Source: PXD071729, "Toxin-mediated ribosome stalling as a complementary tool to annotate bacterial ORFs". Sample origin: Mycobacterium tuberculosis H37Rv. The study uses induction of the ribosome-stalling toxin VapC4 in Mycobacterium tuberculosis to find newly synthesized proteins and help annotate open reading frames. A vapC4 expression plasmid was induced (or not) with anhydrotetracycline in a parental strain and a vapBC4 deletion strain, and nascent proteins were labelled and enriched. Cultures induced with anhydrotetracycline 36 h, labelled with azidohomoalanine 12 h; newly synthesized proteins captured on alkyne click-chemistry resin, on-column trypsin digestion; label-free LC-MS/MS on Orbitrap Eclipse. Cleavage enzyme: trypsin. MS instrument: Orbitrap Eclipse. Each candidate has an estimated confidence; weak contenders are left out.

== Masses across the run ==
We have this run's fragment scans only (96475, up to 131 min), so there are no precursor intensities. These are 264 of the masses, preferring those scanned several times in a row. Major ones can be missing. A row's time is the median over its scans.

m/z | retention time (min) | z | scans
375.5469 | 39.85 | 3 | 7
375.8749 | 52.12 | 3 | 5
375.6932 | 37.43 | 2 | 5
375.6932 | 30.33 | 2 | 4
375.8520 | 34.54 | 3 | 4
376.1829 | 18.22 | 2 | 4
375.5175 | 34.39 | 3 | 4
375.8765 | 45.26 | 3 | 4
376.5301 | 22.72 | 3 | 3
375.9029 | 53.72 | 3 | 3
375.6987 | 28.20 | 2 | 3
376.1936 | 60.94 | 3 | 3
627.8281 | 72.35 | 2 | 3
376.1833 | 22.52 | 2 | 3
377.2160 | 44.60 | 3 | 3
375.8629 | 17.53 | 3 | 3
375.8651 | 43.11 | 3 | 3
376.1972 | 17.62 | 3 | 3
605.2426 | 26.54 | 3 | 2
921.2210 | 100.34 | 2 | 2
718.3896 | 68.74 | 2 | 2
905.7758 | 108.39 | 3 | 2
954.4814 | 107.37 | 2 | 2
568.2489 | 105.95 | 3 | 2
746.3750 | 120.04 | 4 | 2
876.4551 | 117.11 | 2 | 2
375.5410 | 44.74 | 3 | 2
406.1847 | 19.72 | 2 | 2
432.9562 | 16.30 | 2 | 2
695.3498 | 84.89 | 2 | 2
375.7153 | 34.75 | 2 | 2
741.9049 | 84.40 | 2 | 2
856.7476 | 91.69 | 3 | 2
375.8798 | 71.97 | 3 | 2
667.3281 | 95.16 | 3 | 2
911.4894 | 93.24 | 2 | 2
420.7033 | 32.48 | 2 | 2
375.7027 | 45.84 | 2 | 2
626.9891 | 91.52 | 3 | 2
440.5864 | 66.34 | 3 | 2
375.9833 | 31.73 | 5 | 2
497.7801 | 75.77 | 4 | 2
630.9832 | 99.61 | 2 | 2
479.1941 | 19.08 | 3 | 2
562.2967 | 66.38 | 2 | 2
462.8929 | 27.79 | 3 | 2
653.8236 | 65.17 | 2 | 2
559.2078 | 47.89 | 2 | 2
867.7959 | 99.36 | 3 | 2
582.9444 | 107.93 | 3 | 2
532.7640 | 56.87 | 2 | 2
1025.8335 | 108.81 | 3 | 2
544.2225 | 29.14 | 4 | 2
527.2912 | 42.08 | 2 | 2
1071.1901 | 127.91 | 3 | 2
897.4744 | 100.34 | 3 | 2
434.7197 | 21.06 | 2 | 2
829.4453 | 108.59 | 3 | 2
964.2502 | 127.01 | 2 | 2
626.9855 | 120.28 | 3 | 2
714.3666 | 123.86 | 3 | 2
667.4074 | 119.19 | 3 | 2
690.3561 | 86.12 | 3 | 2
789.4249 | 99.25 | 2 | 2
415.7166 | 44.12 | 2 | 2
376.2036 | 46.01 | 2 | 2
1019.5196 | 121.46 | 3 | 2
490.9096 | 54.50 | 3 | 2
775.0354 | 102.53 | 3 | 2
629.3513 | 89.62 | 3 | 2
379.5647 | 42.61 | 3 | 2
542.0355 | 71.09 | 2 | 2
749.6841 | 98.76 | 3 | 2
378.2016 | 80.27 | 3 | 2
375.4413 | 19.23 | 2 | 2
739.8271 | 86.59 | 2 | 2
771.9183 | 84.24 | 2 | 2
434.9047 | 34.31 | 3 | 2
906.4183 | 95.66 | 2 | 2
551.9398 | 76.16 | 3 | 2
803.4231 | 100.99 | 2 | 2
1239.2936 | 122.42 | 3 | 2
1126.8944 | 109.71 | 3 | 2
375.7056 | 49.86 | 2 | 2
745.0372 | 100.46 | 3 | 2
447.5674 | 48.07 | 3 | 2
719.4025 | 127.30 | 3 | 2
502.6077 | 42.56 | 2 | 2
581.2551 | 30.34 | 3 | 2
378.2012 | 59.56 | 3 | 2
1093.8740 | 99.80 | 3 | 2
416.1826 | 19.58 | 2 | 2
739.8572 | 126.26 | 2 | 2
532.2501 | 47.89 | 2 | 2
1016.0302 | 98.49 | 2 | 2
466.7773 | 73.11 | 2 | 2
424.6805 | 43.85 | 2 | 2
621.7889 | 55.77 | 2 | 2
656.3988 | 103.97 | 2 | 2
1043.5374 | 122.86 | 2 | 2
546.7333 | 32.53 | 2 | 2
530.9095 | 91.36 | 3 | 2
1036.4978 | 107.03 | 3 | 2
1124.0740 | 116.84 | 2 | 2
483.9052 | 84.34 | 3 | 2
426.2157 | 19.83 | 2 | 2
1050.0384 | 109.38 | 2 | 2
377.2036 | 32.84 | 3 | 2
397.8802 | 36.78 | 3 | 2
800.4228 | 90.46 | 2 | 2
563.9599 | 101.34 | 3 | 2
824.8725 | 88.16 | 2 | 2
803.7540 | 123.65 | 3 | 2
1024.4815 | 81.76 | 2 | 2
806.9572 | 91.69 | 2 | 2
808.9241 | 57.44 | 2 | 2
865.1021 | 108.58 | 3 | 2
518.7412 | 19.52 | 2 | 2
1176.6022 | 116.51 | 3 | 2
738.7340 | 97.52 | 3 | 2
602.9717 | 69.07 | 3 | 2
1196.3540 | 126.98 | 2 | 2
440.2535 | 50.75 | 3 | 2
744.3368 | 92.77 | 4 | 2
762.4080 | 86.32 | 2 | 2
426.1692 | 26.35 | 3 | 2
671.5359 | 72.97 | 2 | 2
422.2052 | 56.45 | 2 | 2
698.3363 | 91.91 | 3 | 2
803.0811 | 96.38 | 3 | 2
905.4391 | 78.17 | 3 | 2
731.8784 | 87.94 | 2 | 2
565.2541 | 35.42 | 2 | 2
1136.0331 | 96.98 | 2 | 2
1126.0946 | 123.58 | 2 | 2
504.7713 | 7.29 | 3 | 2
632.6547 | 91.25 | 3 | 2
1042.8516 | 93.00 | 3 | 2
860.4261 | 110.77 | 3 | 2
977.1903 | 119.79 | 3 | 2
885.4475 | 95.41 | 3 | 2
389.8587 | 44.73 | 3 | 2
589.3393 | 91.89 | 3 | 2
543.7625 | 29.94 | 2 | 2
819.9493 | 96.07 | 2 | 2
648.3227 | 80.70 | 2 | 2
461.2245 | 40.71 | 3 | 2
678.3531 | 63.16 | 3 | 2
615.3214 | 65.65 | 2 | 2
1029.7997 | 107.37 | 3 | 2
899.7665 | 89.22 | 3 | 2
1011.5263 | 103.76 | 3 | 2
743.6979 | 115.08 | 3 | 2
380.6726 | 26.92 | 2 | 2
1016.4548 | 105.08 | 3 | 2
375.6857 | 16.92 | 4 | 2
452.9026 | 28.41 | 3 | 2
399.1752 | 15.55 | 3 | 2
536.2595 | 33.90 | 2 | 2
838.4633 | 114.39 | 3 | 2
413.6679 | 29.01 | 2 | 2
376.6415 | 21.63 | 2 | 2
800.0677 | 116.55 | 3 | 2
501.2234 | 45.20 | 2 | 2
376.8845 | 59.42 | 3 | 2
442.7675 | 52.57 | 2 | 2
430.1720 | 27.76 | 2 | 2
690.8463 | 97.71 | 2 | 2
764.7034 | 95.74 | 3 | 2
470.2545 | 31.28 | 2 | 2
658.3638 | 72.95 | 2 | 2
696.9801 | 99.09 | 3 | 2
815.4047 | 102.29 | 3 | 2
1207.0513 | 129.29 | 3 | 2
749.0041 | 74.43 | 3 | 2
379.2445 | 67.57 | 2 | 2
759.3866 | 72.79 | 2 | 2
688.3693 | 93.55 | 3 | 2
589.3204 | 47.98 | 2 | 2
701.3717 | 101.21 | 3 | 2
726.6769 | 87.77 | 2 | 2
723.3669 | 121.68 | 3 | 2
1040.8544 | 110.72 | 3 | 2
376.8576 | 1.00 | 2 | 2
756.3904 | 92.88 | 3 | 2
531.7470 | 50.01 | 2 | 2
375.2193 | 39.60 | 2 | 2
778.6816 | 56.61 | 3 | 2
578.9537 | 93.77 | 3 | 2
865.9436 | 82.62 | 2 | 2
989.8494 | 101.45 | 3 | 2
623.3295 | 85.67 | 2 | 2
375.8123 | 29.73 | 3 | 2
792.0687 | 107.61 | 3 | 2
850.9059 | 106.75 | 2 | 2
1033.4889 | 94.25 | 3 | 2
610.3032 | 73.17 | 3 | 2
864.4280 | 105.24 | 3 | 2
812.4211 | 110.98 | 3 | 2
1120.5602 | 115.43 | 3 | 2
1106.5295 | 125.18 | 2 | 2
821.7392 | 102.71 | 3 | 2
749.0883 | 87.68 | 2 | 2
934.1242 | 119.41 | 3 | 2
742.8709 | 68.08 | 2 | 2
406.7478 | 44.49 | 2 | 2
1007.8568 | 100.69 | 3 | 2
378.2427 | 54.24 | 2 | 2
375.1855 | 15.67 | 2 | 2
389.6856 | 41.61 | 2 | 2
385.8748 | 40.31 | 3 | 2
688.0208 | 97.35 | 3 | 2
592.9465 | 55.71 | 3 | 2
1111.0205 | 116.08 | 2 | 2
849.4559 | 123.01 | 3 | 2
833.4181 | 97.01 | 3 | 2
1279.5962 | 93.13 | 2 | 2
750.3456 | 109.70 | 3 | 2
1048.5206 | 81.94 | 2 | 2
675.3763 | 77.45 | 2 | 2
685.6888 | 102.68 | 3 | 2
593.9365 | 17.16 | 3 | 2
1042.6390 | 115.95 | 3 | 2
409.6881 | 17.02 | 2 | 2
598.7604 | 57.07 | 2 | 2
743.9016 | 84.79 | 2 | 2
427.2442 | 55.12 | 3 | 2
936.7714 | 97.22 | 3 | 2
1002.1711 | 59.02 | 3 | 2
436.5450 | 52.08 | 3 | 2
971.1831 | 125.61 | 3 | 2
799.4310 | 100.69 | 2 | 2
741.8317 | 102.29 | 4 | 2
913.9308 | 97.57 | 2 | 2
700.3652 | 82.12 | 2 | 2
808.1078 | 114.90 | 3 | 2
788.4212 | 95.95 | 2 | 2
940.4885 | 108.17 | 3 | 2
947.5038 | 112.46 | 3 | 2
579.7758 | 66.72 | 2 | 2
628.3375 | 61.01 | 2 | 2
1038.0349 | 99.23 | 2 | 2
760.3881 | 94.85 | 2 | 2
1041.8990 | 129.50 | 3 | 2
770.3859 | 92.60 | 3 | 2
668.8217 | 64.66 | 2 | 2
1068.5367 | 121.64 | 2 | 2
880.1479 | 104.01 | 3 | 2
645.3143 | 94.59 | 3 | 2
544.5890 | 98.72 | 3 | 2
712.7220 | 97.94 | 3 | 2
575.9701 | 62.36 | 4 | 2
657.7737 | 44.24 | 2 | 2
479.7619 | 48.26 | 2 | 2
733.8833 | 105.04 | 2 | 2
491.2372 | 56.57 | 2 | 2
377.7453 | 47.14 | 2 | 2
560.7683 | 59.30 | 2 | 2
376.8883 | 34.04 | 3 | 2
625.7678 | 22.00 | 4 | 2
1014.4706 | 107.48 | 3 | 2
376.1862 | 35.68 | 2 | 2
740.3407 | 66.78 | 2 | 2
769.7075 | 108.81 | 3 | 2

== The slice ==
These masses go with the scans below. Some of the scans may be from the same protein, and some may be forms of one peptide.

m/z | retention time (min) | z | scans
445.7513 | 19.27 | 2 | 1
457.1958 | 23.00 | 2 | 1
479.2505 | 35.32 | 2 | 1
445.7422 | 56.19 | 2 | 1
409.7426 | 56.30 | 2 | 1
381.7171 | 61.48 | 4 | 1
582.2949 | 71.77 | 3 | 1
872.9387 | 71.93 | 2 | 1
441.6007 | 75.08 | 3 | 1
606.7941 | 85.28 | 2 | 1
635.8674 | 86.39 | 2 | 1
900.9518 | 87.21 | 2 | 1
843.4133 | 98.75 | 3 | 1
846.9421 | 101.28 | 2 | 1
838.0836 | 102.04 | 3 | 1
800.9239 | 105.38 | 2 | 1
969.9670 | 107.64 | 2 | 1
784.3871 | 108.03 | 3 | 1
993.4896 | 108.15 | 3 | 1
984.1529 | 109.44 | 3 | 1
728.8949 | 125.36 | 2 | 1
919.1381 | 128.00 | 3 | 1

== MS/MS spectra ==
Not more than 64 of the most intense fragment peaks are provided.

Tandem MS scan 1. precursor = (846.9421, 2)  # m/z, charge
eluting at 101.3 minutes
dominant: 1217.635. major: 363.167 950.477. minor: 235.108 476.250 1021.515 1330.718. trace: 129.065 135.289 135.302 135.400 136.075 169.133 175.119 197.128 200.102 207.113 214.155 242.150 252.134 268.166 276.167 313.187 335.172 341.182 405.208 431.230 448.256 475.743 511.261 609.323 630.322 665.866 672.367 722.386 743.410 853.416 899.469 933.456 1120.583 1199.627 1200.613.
Labelled peaks:
  136.075 imm Y
  169.133 internal PV-CO
  175.119 y1
  197.128 internal PV
  200.102 internal AQ
  207.113 a2
  214.155 internal QL-CO
  235.108 b2
  242.150 internal QL
  268.166 internal PVA
  276.167 y2
  313.187 internal AQL
  335.172 a3
  363.167 b3
  405.208 y3
  448.256 a4
  475.743 y8++
  476.250 b4
  511.261 y9++
  609.323 y11++
  665.866 y12++
  672.367 b6
  722.386 y6
  743.410 b7
  853.416 y7
  933.456 y8-NH3
  950.477 y8
  1021.515 y9
  1120.583 y10
  1199.627 y11-H2O
  1200.613 y11-NH3
  1217.635 y11
  1330.718 y12
Interpretation: YAQLPVAPMGFIETR
Match probability: 99%
Protein: Homoserine dehydrogenase (hom, P9WPX1)

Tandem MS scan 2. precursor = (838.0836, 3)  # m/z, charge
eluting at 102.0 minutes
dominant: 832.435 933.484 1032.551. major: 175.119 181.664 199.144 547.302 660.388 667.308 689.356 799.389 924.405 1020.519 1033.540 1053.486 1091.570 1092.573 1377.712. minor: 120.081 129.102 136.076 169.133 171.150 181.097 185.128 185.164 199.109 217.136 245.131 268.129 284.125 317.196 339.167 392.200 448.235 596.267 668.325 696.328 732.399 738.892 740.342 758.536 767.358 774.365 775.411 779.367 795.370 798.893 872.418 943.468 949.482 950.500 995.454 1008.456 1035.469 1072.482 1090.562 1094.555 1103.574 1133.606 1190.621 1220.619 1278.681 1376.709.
Labelled peaks:
  120.081 imm F
  136.076 imm Y
  175.119 y1
  181.097 internal PT-H2O
  199.109 internal PT
  217.136 a2
  245.131 b2
  317.196 y3
  392.200 b3
  448.235 y4
  547.302 y5
  660.388 y6
  740.342 b6
  775.411 y7
  832.435 y8
  933.484 y9
  1032.551 y10
  1035.469 b11-H2O
  1053.486 b11
  1190.621 y12
Interpretation: LMFYGQGAGGAPTASAVTGDLVMAAR
Match probability: 99%
Protein: Homoserine dehydrogenase (hom, P9WPX1)

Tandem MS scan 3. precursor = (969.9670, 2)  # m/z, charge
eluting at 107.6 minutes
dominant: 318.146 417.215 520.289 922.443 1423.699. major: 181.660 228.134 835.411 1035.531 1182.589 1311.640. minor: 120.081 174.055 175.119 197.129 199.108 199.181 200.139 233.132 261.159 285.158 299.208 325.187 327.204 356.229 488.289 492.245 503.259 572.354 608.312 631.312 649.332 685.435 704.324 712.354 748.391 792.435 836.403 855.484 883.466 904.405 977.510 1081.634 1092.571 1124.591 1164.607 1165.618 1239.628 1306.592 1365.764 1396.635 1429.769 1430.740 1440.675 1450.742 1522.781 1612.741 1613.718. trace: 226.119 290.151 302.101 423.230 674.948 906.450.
Labelled peaks:
  120.081 imm F
  175.119 y1
  200.139 a3
  228.134 b3
  261.159 internal FI
  299.208 a4
  302.101 internal GDE
  327.204 b4
  503.259 y4-NH3
  520.289 y4
  649.332 y5
  835.411 y6
  904.405 b9
  922.443 y7
  1035.531 y8
  1182.589 y9
  1311.640 y10
  1440.675 y11
  1612.741 y13
Interpretation: GGIVGDEEFISWEPFTR
Match probability: 99%
Protein: Uncharacterized protein Rv2574 (Rv2574, P9WL87)

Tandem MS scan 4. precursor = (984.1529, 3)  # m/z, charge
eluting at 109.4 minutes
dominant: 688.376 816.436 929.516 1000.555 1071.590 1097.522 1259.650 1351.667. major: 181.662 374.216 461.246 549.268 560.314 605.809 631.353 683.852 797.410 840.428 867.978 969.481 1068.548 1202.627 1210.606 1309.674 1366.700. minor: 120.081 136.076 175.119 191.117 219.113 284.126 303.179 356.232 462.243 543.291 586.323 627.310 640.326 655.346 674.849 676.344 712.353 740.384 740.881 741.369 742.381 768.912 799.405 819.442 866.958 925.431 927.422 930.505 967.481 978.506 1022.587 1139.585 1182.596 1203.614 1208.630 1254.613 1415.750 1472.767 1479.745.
Labelled peaks:
  120.081 imm F
  136.076 imm Y
  175.119 y1
  191.117 a2
  219.113 b2
  284.126 internal APD
  461.246 b4
  560.314 b5
  631.353 b6
  676.344 y11++
  688.376 b7
  741.369 y5
  840.428 y6
  969.481 y7
  1068.548 y8
  1139.585 y9
  1254.613 y10
  1351.667 y11
  1366.700 y25++
Interpretation: AFIEVAGPDDEIGLTAPDAVEVNW[Trp->Kynurenin]VYR
Match probability: 85%
Protein: Uncharacterized protein Rv2895c (Rv2895c, P9WL31)

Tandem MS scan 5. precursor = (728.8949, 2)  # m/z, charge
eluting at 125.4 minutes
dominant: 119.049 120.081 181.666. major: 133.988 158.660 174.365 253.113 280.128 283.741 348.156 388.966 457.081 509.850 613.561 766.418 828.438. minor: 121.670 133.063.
Labelled peaks: no assignments
Interpretation: none found

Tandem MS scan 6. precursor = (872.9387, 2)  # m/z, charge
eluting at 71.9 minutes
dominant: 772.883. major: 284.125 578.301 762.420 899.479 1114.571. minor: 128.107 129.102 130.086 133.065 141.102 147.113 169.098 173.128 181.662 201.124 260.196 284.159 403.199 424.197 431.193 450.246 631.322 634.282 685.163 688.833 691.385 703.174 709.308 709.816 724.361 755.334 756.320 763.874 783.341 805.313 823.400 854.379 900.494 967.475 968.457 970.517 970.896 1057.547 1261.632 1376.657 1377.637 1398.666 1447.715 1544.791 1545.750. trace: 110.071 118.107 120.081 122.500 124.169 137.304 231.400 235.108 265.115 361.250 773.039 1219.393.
Labelled peaks:
  110.071 imm H
  120.081 imm F
  129.102 y1-H2O
  130.086 y1-NH3
  141.102 internal PA-CO
  147.113 y1
  169.098 internal PA
  173.128 a2
  201.124 b2
  260.196 y2
  284.125 internal PAD
  361.250 y3
  431.193 internal PADF
  450.246 y8++
  578.301 y5
  631.322 y12++
  688.833 y13++
  691.385 y6
  724.361 y14++
  762.420 y7
  763.874 y15-H2O++
  772.883 y15++
  823.400 y16++
  899.479 y8
  970.517 y9
  1057.547 y10
  1114.571 y11
  1261.632 y12
  1376.657 y13
  1447.715 y14
Interpretation: VTPADFGSAHALGC[Carbamidomethyl]TIK
Match probability: 99%
Protein: Homoserine dehydrogenase (hom, P9WPX1)

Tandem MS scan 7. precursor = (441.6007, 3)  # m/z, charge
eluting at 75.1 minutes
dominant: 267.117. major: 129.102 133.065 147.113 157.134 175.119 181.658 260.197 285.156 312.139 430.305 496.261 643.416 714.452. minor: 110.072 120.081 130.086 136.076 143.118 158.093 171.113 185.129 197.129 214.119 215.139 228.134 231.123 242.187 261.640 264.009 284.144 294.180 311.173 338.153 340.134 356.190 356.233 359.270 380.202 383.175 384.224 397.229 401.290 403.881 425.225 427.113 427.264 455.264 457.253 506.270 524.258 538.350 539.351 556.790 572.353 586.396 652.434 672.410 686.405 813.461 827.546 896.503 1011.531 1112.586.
Labelled peaks:
  158.093 y1-NH3
  175.119 y1
  401.290 y3
  496.261 b5
  714.452 y6
  827.546 y7
Interpretation: MVPAPLLAELIR
Match probability: 85%
Protein: a variant or close relative of Uncharacterized protein Rv3776 (Rv3776, P72042)

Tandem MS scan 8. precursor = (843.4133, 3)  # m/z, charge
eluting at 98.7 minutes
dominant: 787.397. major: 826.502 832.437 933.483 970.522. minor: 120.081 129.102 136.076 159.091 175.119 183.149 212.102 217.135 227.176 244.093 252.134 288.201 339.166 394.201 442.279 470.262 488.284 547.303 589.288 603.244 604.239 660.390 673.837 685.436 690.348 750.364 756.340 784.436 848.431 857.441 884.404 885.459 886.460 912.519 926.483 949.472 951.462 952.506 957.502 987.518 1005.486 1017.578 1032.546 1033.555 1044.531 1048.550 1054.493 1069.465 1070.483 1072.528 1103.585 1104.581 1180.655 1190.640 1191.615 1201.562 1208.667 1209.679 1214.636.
Relative to scan 2, this peptide measures about 15.99 Da heavier. The peaks in common include scan 2's y1, y5, y6, y8, y9, y10 and y12. Shifted by that mass: scan 2's b6 to 756.340, b11 to 1069.465.
Labelled peaks:
  120.081 imm F
  136.076 imm Y
  175.119 y1
  547.303 y5
  660.390 y6
  756.340 b6
  832.437 y8
  884.404 b8
  933.483 y9
  1005.486 b11-CH4SO
  1032.546 y10
  1033.555 y10 isotope
  1069.465 b11
  1103.585 y11
  1104.581 y11 isotope
  1190.640 y12
Interpretation: LM[Oxidation]FYGQGAGGAPTASAVTGDLVMAAR
Match probability: 90%
Protein: Homoserine dehydrogenase (hom, P9WPX1)
Likely co-fragmented peptide: EELDRLTLPFNEDAVPSDAELR, 3+, precursor 843.76. Ions: y2 288.201, y4 488.284, y6 690.348, y7 787.397, b7 857.441, y8 886.460, y9 957.502, b8 970.522, y10 1072.528, b10 1214.636

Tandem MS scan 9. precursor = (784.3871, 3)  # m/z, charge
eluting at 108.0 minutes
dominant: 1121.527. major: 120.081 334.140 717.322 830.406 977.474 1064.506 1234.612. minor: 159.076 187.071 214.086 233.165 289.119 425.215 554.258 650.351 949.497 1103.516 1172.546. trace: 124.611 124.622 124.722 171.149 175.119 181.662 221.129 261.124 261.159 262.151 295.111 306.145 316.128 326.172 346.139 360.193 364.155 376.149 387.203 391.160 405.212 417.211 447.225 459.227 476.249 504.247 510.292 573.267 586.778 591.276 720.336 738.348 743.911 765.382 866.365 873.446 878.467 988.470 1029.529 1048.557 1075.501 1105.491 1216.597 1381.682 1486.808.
Labelled peaks:
  120.081 imm F
  171.149 a2
  510.292 y4
  586.778 y10++
  873.446 y7
  988.470 y8
  1075.501 y9
  1172.546 y10
Interpretation: VVLGGSGFDTFVPSDFTDSYIK
Match probability: 60%
Protein: Uncharacterized protein Rv2895c (Rv2895c, P9WL31), if the peptide is right
Likely co-fragmented peptide: DAFLGSFLYEYSR, 2+, precursor 784.38. Ions: y1 175.119, b2 187.071, y2 262.151, b3 334.140, y3 425.215, b4 447.225, b5 504.247, y4 554.258, b6 591.276, y5 717.322, b7 738.348, y6 830.406, y7 977.474, y8 1064.506, y9 1121.527, y10 1234.612, y11 1381.682

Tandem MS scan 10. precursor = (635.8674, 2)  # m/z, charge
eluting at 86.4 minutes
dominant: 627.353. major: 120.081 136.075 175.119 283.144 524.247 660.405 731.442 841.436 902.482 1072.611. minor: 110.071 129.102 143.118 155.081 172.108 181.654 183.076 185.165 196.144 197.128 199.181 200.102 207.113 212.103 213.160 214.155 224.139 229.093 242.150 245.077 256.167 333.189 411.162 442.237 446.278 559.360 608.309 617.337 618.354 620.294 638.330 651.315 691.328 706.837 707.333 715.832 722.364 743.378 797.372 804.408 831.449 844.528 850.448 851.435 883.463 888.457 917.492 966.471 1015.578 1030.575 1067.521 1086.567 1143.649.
Labelled peaks:
  110.071 imm H
  120.081 imm F
  175.119 y1
  256.167 b3
  627.353 prec-NH3++
  831.449 y7
  902.482 y8
  1015.578 y9
Interpretation: AAILASIAFHTR
Match probability: 90%
Protein: Homoserine dehydrogenase (hom, P9WPX1)

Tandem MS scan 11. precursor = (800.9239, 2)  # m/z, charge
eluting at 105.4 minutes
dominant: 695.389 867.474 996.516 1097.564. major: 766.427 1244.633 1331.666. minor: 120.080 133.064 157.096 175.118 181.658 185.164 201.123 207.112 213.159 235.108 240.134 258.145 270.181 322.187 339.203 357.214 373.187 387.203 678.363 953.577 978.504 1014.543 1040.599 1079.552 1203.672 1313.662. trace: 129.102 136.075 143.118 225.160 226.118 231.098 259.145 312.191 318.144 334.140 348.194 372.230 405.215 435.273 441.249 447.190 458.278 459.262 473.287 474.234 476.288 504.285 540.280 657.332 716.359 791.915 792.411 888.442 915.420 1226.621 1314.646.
Labelled peaks:
  120.080 imm F
  129.102 a2
  136.075 imm Y
  157.096 b2
  175.118 y1
  201.123 internal LS
  207.112 internal SF-CO
  231.098 internal TE
  235.108 internal SF
  240.134 internal GLS-H2O
  258.145 internal GLS
  270.181 b3
  322.187 y2
  339.203 b4-H2O
  348.194 internal LSF
  357.214 b4
  405.215 internal GLSF
  435.273 y3
  476.288 a5
  504.285 b5
  540.280 y9-H2O++
  657.332 y11-H2O++
  678.363 y5-NH3
  695.389 y5
  716.359 b7-H2O
  766.427 y6
  791.915 prec-H2O++
  792.411 prec-NH3++
  867.474 y7
  888.442 b9-H2O
  978.504 y8-H2O
  996.516 y8
  1079.552 y9-H2O
  1097.564 y9
  1226.621 y10-H2O
  1244.633 y10
  1313.662 y11-H2O
  1314.646 y11-NH3
  1331.666 y11
Interpretation: VGLSFTETAPYLFR
Match probability: 99%
Protein: Uncharacterized protein Rv2574 (Rv2574, P9WL87)

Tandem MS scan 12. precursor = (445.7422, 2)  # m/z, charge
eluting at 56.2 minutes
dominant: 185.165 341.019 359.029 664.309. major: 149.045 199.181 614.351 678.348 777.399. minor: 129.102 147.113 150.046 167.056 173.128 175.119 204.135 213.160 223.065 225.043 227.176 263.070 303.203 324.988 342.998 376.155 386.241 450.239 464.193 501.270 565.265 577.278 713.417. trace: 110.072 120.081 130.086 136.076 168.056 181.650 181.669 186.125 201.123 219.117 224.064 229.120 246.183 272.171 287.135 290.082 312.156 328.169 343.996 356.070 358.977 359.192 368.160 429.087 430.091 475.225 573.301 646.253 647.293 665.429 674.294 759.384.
Labelled peaks:
  175.119 y1
  199.181 a2
  227.176 b2
  287.135 y2-NH3
  464.193 y3
  577.278 y4
  664.309 y5
  759.384 y6-H2O
  777.399 y6
Interpretation: LLSIC[Carbamidomethyl]ER
Match probability: 99%
Protein: Homoserine dehydrogenase (hom, P9WPX1)
Likely co-fragmented peptide: LVLDM[Oxidation]VGK, 2+, precursor 445.76. Ions: y1 147.113, y2 204.135, b2 213.160, y3 303.203, y4 450.239, y5 565.265, y6 678.348

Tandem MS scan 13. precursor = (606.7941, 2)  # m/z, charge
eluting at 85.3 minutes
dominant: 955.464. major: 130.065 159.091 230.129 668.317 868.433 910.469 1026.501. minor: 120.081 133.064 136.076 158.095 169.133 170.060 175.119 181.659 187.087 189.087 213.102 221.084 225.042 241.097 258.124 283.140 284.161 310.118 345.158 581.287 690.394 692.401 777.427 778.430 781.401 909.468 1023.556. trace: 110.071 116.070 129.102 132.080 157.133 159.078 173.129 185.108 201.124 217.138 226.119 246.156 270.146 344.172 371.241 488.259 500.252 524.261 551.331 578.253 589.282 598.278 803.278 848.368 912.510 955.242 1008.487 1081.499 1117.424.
Labelled peaks:
  136.076 imm Y
  158.095 y1-NH3
  159.078 internal AS
  159.091 imm W
  173.129 internal SI-CO
  175.119 y1
  201.124 internal SI
  230.129 a2
  258.124 b2
  344.172 y2-NH3
  345.158 b3
  524.261 y3
  581.287 y4
  598.278 prec-NH3++
  668.317 y5
  781.401 y6
  868.433 y7
  955.464 y8
  1008.487 y9-H2O
  1026.501 y9
Interpretation: WASSISGYWR
Match probability: 99%
Protein: Uncharacterized protein Rv2895c (Rv2895c, P9WL31)

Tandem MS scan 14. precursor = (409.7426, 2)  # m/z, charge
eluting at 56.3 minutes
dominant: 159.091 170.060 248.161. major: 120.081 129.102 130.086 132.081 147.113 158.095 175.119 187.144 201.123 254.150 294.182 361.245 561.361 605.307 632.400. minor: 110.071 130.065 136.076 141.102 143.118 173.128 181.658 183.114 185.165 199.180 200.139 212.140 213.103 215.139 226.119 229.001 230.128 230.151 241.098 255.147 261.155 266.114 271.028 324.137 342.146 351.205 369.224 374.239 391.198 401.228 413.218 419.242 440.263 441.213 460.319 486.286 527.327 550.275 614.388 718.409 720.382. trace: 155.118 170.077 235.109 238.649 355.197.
Labelled peaks:
  129.102 y1-H2O
  130.086 y1-NH3
  147.113 y1
  159.091 imm W
  230.128 a2
  230.151 y2-H2O
  248.161 y2
  361.245 y3
  401.228 prec-NH3++
  561.361 y5
  614.388 y6-H2O
  632.400 y6
Interpretation: WATVITK
Match probability: 99%
Protein: Uncharacterized protein Rv2574 (Rv2574, P9WL87)

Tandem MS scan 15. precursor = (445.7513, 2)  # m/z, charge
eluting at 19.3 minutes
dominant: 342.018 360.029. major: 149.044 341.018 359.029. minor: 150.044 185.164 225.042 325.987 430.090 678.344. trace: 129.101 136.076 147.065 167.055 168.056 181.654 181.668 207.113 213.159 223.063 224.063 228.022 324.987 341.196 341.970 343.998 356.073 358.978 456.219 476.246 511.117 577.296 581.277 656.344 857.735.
Labelled peaks:
  129.101 y1-H2O
  185.164 a2
  213.159 b2
  476.246 y5
  577.296 y6
  678.344 y7
Interpretation: VITTGGSQK
Match probability: 90%
Protein: F420H(2)-dependent biliverdin reductase (Rv2074, P9WLL7)

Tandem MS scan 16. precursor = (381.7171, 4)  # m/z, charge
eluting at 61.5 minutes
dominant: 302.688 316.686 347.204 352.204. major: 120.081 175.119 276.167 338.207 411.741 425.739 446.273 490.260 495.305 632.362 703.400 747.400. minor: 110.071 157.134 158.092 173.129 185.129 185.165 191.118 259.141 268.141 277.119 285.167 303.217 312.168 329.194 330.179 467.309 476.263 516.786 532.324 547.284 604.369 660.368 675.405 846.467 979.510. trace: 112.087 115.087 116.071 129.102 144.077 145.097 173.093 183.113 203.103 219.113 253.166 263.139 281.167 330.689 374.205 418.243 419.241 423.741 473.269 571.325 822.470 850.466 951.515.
Labelled peaks:
  110.071 imm H
  112.087 imm R-NH3
  120.081 imm F
  145.097 internal AT-CO
  158.092 y1-NH3
  173.093 internal AT
  175.119 y1
  191.118 internal AF-CO
  219.113 internal AF
  259.141 y2-NH3
  268.141 b3-NH3
  276.167 y2
  277.119 internal FE
  285.167 b3
  316.686 b6++
  329.194 y3-H2O
  330.179 y3-NH3
  347.204 y3
  352.204 b7++
  419.241 internal PLHA
  425.739 b8++
  446.273 y4
  467.309 a5
  490.260 b9++
  495.305 b5
  604.369 a6
  632.362 b6
  675.405 a7
  703.400 b7
  822.470 a8
  850.466 b8
  951.515 a9
  979.510 b9
Interpretation: AGRPLHAFEVVATR
Match probability: 99%
Protein: Uncharacterized protein Rv2895c (Rv2895c, P9WL31)
Likely co-fragmented peptide: LAIVSIEDKR, 3+, precursor 381.90. Ions: b2 185.129, y2 303.217, y3 418.243, y4 547.284, y5 660.368, y6 747.400, y7 846.467

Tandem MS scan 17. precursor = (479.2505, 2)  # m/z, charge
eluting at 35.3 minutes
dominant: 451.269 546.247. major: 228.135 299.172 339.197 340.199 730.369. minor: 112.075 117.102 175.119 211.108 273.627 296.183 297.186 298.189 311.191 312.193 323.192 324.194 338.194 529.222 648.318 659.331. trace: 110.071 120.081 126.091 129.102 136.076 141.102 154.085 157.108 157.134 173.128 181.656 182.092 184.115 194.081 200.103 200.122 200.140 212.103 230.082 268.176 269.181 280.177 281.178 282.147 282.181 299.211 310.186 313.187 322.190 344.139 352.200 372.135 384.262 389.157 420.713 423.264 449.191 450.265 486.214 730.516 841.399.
Labelled peaks:
  157.108 y1-H2O
  175.119 y1
  200.103 internal QA
  200.140 a2
  211.108 b2-NH3
  212.103 internal PGG
  228.135 b2
  273.627 y5++
  282.147 b3-NH3
  282.181 internal AIP
  299.172 b3
  313.187 internal QAI
  372.135 internal PGGC[Carbamidomethyl]
  449.191 y4
  529.222 y5-NH3
  546.247 y5
  659.331 y6
  730.369 y7
  841.399 y8-NH3
Interpretation: VQAIPGGC[Carbamidomethyl]R
Match probability: 99%
Protein: Uncharacterized protein Rv2574 (Rv2574, P9WL87)

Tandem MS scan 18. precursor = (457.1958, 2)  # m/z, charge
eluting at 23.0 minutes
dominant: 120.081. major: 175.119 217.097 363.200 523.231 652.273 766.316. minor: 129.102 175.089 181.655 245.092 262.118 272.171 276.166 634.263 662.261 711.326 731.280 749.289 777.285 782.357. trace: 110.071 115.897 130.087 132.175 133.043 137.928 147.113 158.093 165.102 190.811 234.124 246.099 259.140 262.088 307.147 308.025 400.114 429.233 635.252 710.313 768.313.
Labelled peaks:
  120.081 imm F
  133.043 imm C(cam)
  158.093 y1-NH3
  175.119 y1
  234.124 a2
  245.092 b2-NH3
  259.140 y2-NH3
  262.118 b2
  276.166 y2
  363.200 y3
  523.231 y4
  634.263 y5-H2O
  635.252 y5-NH3
  652.273 y5
  749.289 y6-NH3
  766.316 y6
Interpretation: FNEC[Carbamidomethyl]STR
Match probability: 99%
Protein: Uncharacterized protein Rv2574 (Rv2574, P9WL87)

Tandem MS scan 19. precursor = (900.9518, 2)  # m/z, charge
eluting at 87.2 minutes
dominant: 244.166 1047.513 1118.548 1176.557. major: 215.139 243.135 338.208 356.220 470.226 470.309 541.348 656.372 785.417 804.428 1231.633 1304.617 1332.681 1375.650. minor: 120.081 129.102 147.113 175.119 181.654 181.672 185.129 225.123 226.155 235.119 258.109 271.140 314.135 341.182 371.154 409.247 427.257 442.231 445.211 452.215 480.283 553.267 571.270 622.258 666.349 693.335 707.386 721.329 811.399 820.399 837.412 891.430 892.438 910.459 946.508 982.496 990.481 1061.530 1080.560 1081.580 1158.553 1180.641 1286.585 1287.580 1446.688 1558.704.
Labelled peaks:
  120.081 imm F
  129.102 y1-H2O
  147.113 y1
  226.155 y2-H2O
  244.166 y2
  341.182 y3-H2O
  622.258 b6
  693.335 a7
  707.386 y13++
  721.329 b7
  811.399 y7
  820.399 b8
  891.430 b9
  892.438 prec-NH3++
  910.459 y8
  990.481 b10
  1047.513 b11
  1080.560 y10
  1176.557 b12-H2O
Interpretation: ADNSPHVVAVGFTFDPK
Match probability: 99%
Protein: F420H(2)-dependent biliverdin reductase (Rv2074, P9WLL7)
Likely co-fragmented peptide: TPDGVTIGDAAPFAEAAAK, 2+, precursor 901.45. Ions: b3 314.135, b4 371.154, b5 470.226, b6 571.270, y8 804.428, y11 1061.530, y12 1118.548, y13 1231.633, y14 1332.681

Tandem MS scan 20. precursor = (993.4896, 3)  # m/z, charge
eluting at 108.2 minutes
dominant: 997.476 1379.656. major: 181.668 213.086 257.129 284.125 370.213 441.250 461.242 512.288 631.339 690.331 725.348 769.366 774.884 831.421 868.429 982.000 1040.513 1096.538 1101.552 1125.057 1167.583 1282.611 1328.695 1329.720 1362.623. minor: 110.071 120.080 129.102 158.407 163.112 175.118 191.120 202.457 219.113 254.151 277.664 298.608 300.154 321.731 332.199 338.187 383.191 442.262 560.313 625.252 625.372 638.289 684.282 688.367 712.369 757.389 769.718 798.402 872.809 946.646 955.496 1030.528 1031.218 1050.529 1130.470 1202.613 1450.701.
Relative to scan 4, the neutral mass is about 28.01 Da heavier. The peaks in common include that scan's b2, b4, b5, b6, b7 and y1. Moved by the same mass: that scan's y5 to 769.366, y6 to 868.429, y7 to 997.476, y8 to 1096.538, y9 to 1167.583.
Labelled peaks:
  120.080 imm F
  175.118 y1
  191.120 a2
  219.113 b2
  284.125 internal APD
  300.154 internal EVA
  332.199 b3
  338.187 y2
  383.191 internal PDAV
  461.242 b4
  560.313 b5
  631.339 b6
  638.289 y4-NH3
  688.367 b7
  690.331 y11++
  769.366 y5
  868.429 y6
  997.476 y7
  1096.538 y8
  1167.583 y9
  1282.611 y10
  1362.623 y11-NH3
  1379.656 y11
  1450.701 y12
Interpretation: AFIEVAGPDDEIGLTAPDAVEVNW[Dioxidation]VYR
Match probability: 85%
Protein: Uncharacterized protein Rv2895c (Rv2895c, P9WL31)

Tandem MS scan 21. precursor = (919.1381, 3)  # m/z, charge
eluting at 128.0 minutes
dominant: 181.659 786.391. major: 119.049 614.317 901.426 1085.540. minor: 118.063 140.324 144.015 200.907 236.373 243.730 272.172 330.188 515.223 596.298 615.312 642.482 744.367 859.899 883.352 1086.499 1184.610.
Labelled peaks:
  272.172 y2
  515.223 internal PQAW[Dioxidation]
  614.317 b6
  615.312 internal PEQLF
  786.391 y6
  901.426 y7
  1085.540 y9
  1184.610 y10
Interpretation: NTVDLAITPEQLFEVLADPQAW[Dioxidation]PR
Match probability: 35%
Protein: Uncharacterized protein Rv2574 (Rv2574, P9WL87), if the peptide is right

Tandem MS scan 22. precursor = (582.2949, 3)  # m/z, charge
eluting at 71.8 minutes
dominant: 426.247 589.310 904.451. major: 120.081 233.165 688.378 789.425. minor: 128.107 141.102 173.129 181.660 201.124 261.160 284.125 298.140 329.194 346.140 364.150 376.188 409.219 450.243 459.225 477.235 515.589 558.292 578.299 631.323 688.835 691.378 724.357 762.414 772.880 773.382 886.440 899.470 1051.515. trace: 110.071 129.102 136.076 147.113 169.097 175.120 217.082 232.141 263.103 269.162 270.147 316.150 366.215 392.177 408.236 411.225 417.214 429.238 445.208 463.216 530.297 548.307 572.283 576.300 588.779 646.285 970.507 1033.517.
The same neutral mass as scan 6, at another charge and at about the same time. The peaks in common include scan 6's y7, y8, y8++, y9, y12++, y13++, y14++ and y15++.
Labelled peaks:
  110.071 imm H
  120.081 imm F
  129.102 y1-H2O
  147.113 y1
  173.129 a2
  201.124 b2
  450.243 y8++
  515.589 y15+++
  576.300 prec-H2O+++
  578.299 y5
  631.323 y12++
  688.835 y13++
  691.378 y6
  724.357 y14++
  762.414 y7
  772.880 y15++
  773.382 y15++ isotope
  899.470 y8
  970.507 y9
Interpretation: VTPADFGSAHALGC[Carbamidomethyl]TIK
Match probability: 99%
Protein: Homoserine dehydrogenase (hom, P9WPX1)
Likely co-fragmented peptide: LFDTVYPPGR, 2+, precursor 582.81. Ions: y1 175.120, y2 232.141, b2 261.160, y3 329.194, b3 376.188, y4 426.247, b4 477.235, y5 589.310, y6 688.378, y7 789.425, y8 904.451, y9 1051.515

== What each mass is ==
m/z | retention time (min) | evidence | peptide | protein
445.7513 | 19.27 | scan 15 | VITTGGSQK | Rv2074
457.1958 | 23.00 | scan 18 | FNEC[Carbamidomethyl]STR | Rv2574
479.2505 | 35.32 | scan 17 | VQAIPGGC[Carbamidomethyl]R | Rv2574
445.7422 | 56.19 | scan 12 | LLSIC[Carbamidomethyl]ER | hom
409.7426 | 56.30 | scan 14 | WATVITK | Rv2574
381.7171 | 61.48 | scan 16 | AGRPLHAFEVVATR | Rv2895c
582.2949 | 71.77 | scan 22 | VTPADFGSAHALGC[Carbamidomethyl]TIK | hom
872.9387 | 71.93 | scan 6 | VTPADFGSAHALGC[Carbamidomethyl]TIK | hom
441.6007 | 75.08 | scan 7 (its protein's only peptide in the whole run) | MVPAPLLAELIR | a variant or close relative of Rv3776 (rests on one peptide)
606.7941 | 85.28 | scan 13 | WASSISGYWR | Rv2895c
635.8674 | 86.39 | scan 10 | AAILASIAFHTR | hom
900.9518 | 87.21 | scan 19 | ADNSPHVVAVGFTFDPK | Rv2074
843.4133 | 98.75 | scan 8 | LM[Oxidation]FYGQGAGGAPTASAVTGDLVMAAR | hom
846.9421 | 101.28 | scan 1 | YAQLPVAPMGFIETR | hom
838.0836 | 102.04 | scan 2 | LMFYGQGAGGAPTASAVTGDLVMAAR | hom
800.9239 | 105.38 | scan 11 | VGLSFTETAPYLFR | Rv2574
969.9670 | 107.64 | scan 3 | GGIVGDEEFISWEPFTR | Rv2574
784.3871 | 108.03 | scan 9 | VVLGGSGFDTFVPSDFTDSYIK (uncertain) | Rv2895c, if the peptide is right
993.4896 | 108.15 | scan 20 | AFIEVAGPDDEIGLTAPDAVEVNW[Dioxidation]VYR | Rv2895c
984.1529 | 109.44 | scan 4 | AFIEVAGPDDEIGLTAPDAVEVNW[Trp->Kynurenin]VYR | Rv2895c
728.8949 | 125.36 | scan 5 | unknown | -
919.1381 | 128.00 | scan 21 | NTVDLAITPEQLFEVLADPQAW[Dioxidation]PR (only a guess) | Rv2574, if the peptide is right

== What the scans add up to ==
- Scans 1, 2, 6, 8, 10, 12 and 22: 5 peptides of Homoserine dehydrogenase (hom, P9WPX1). These scans cover residues 208-219, 233-256, 301-326 and 340-354 of its 441 residues.
- Scans 3, 11, 14, 17 and 18: 5 peptides of Uncharacterized protein Rv2574 (Rv2574, P9WL87). These scans cover residues 7-20, 45-51, 72-88, 93-99 and 110-118 of its 167 residues. Scan 21 may belong here too.
- Scans 4, 13, 16 and 20: 3 peptides of Uncharacterized protein Rv2895c (Rv2895c, P9WL31). These scans cover residues 2-15, 164-190 and 251-260 of its 283 residues. Scan 9 may belong here too.
- Scans 15 and 19: 2 peptides of F420H(2)-dependent biliverdin reductase (Rv2074, P9WLL7). These scans cover residues 31-47 and 53-61 of its 137 residues.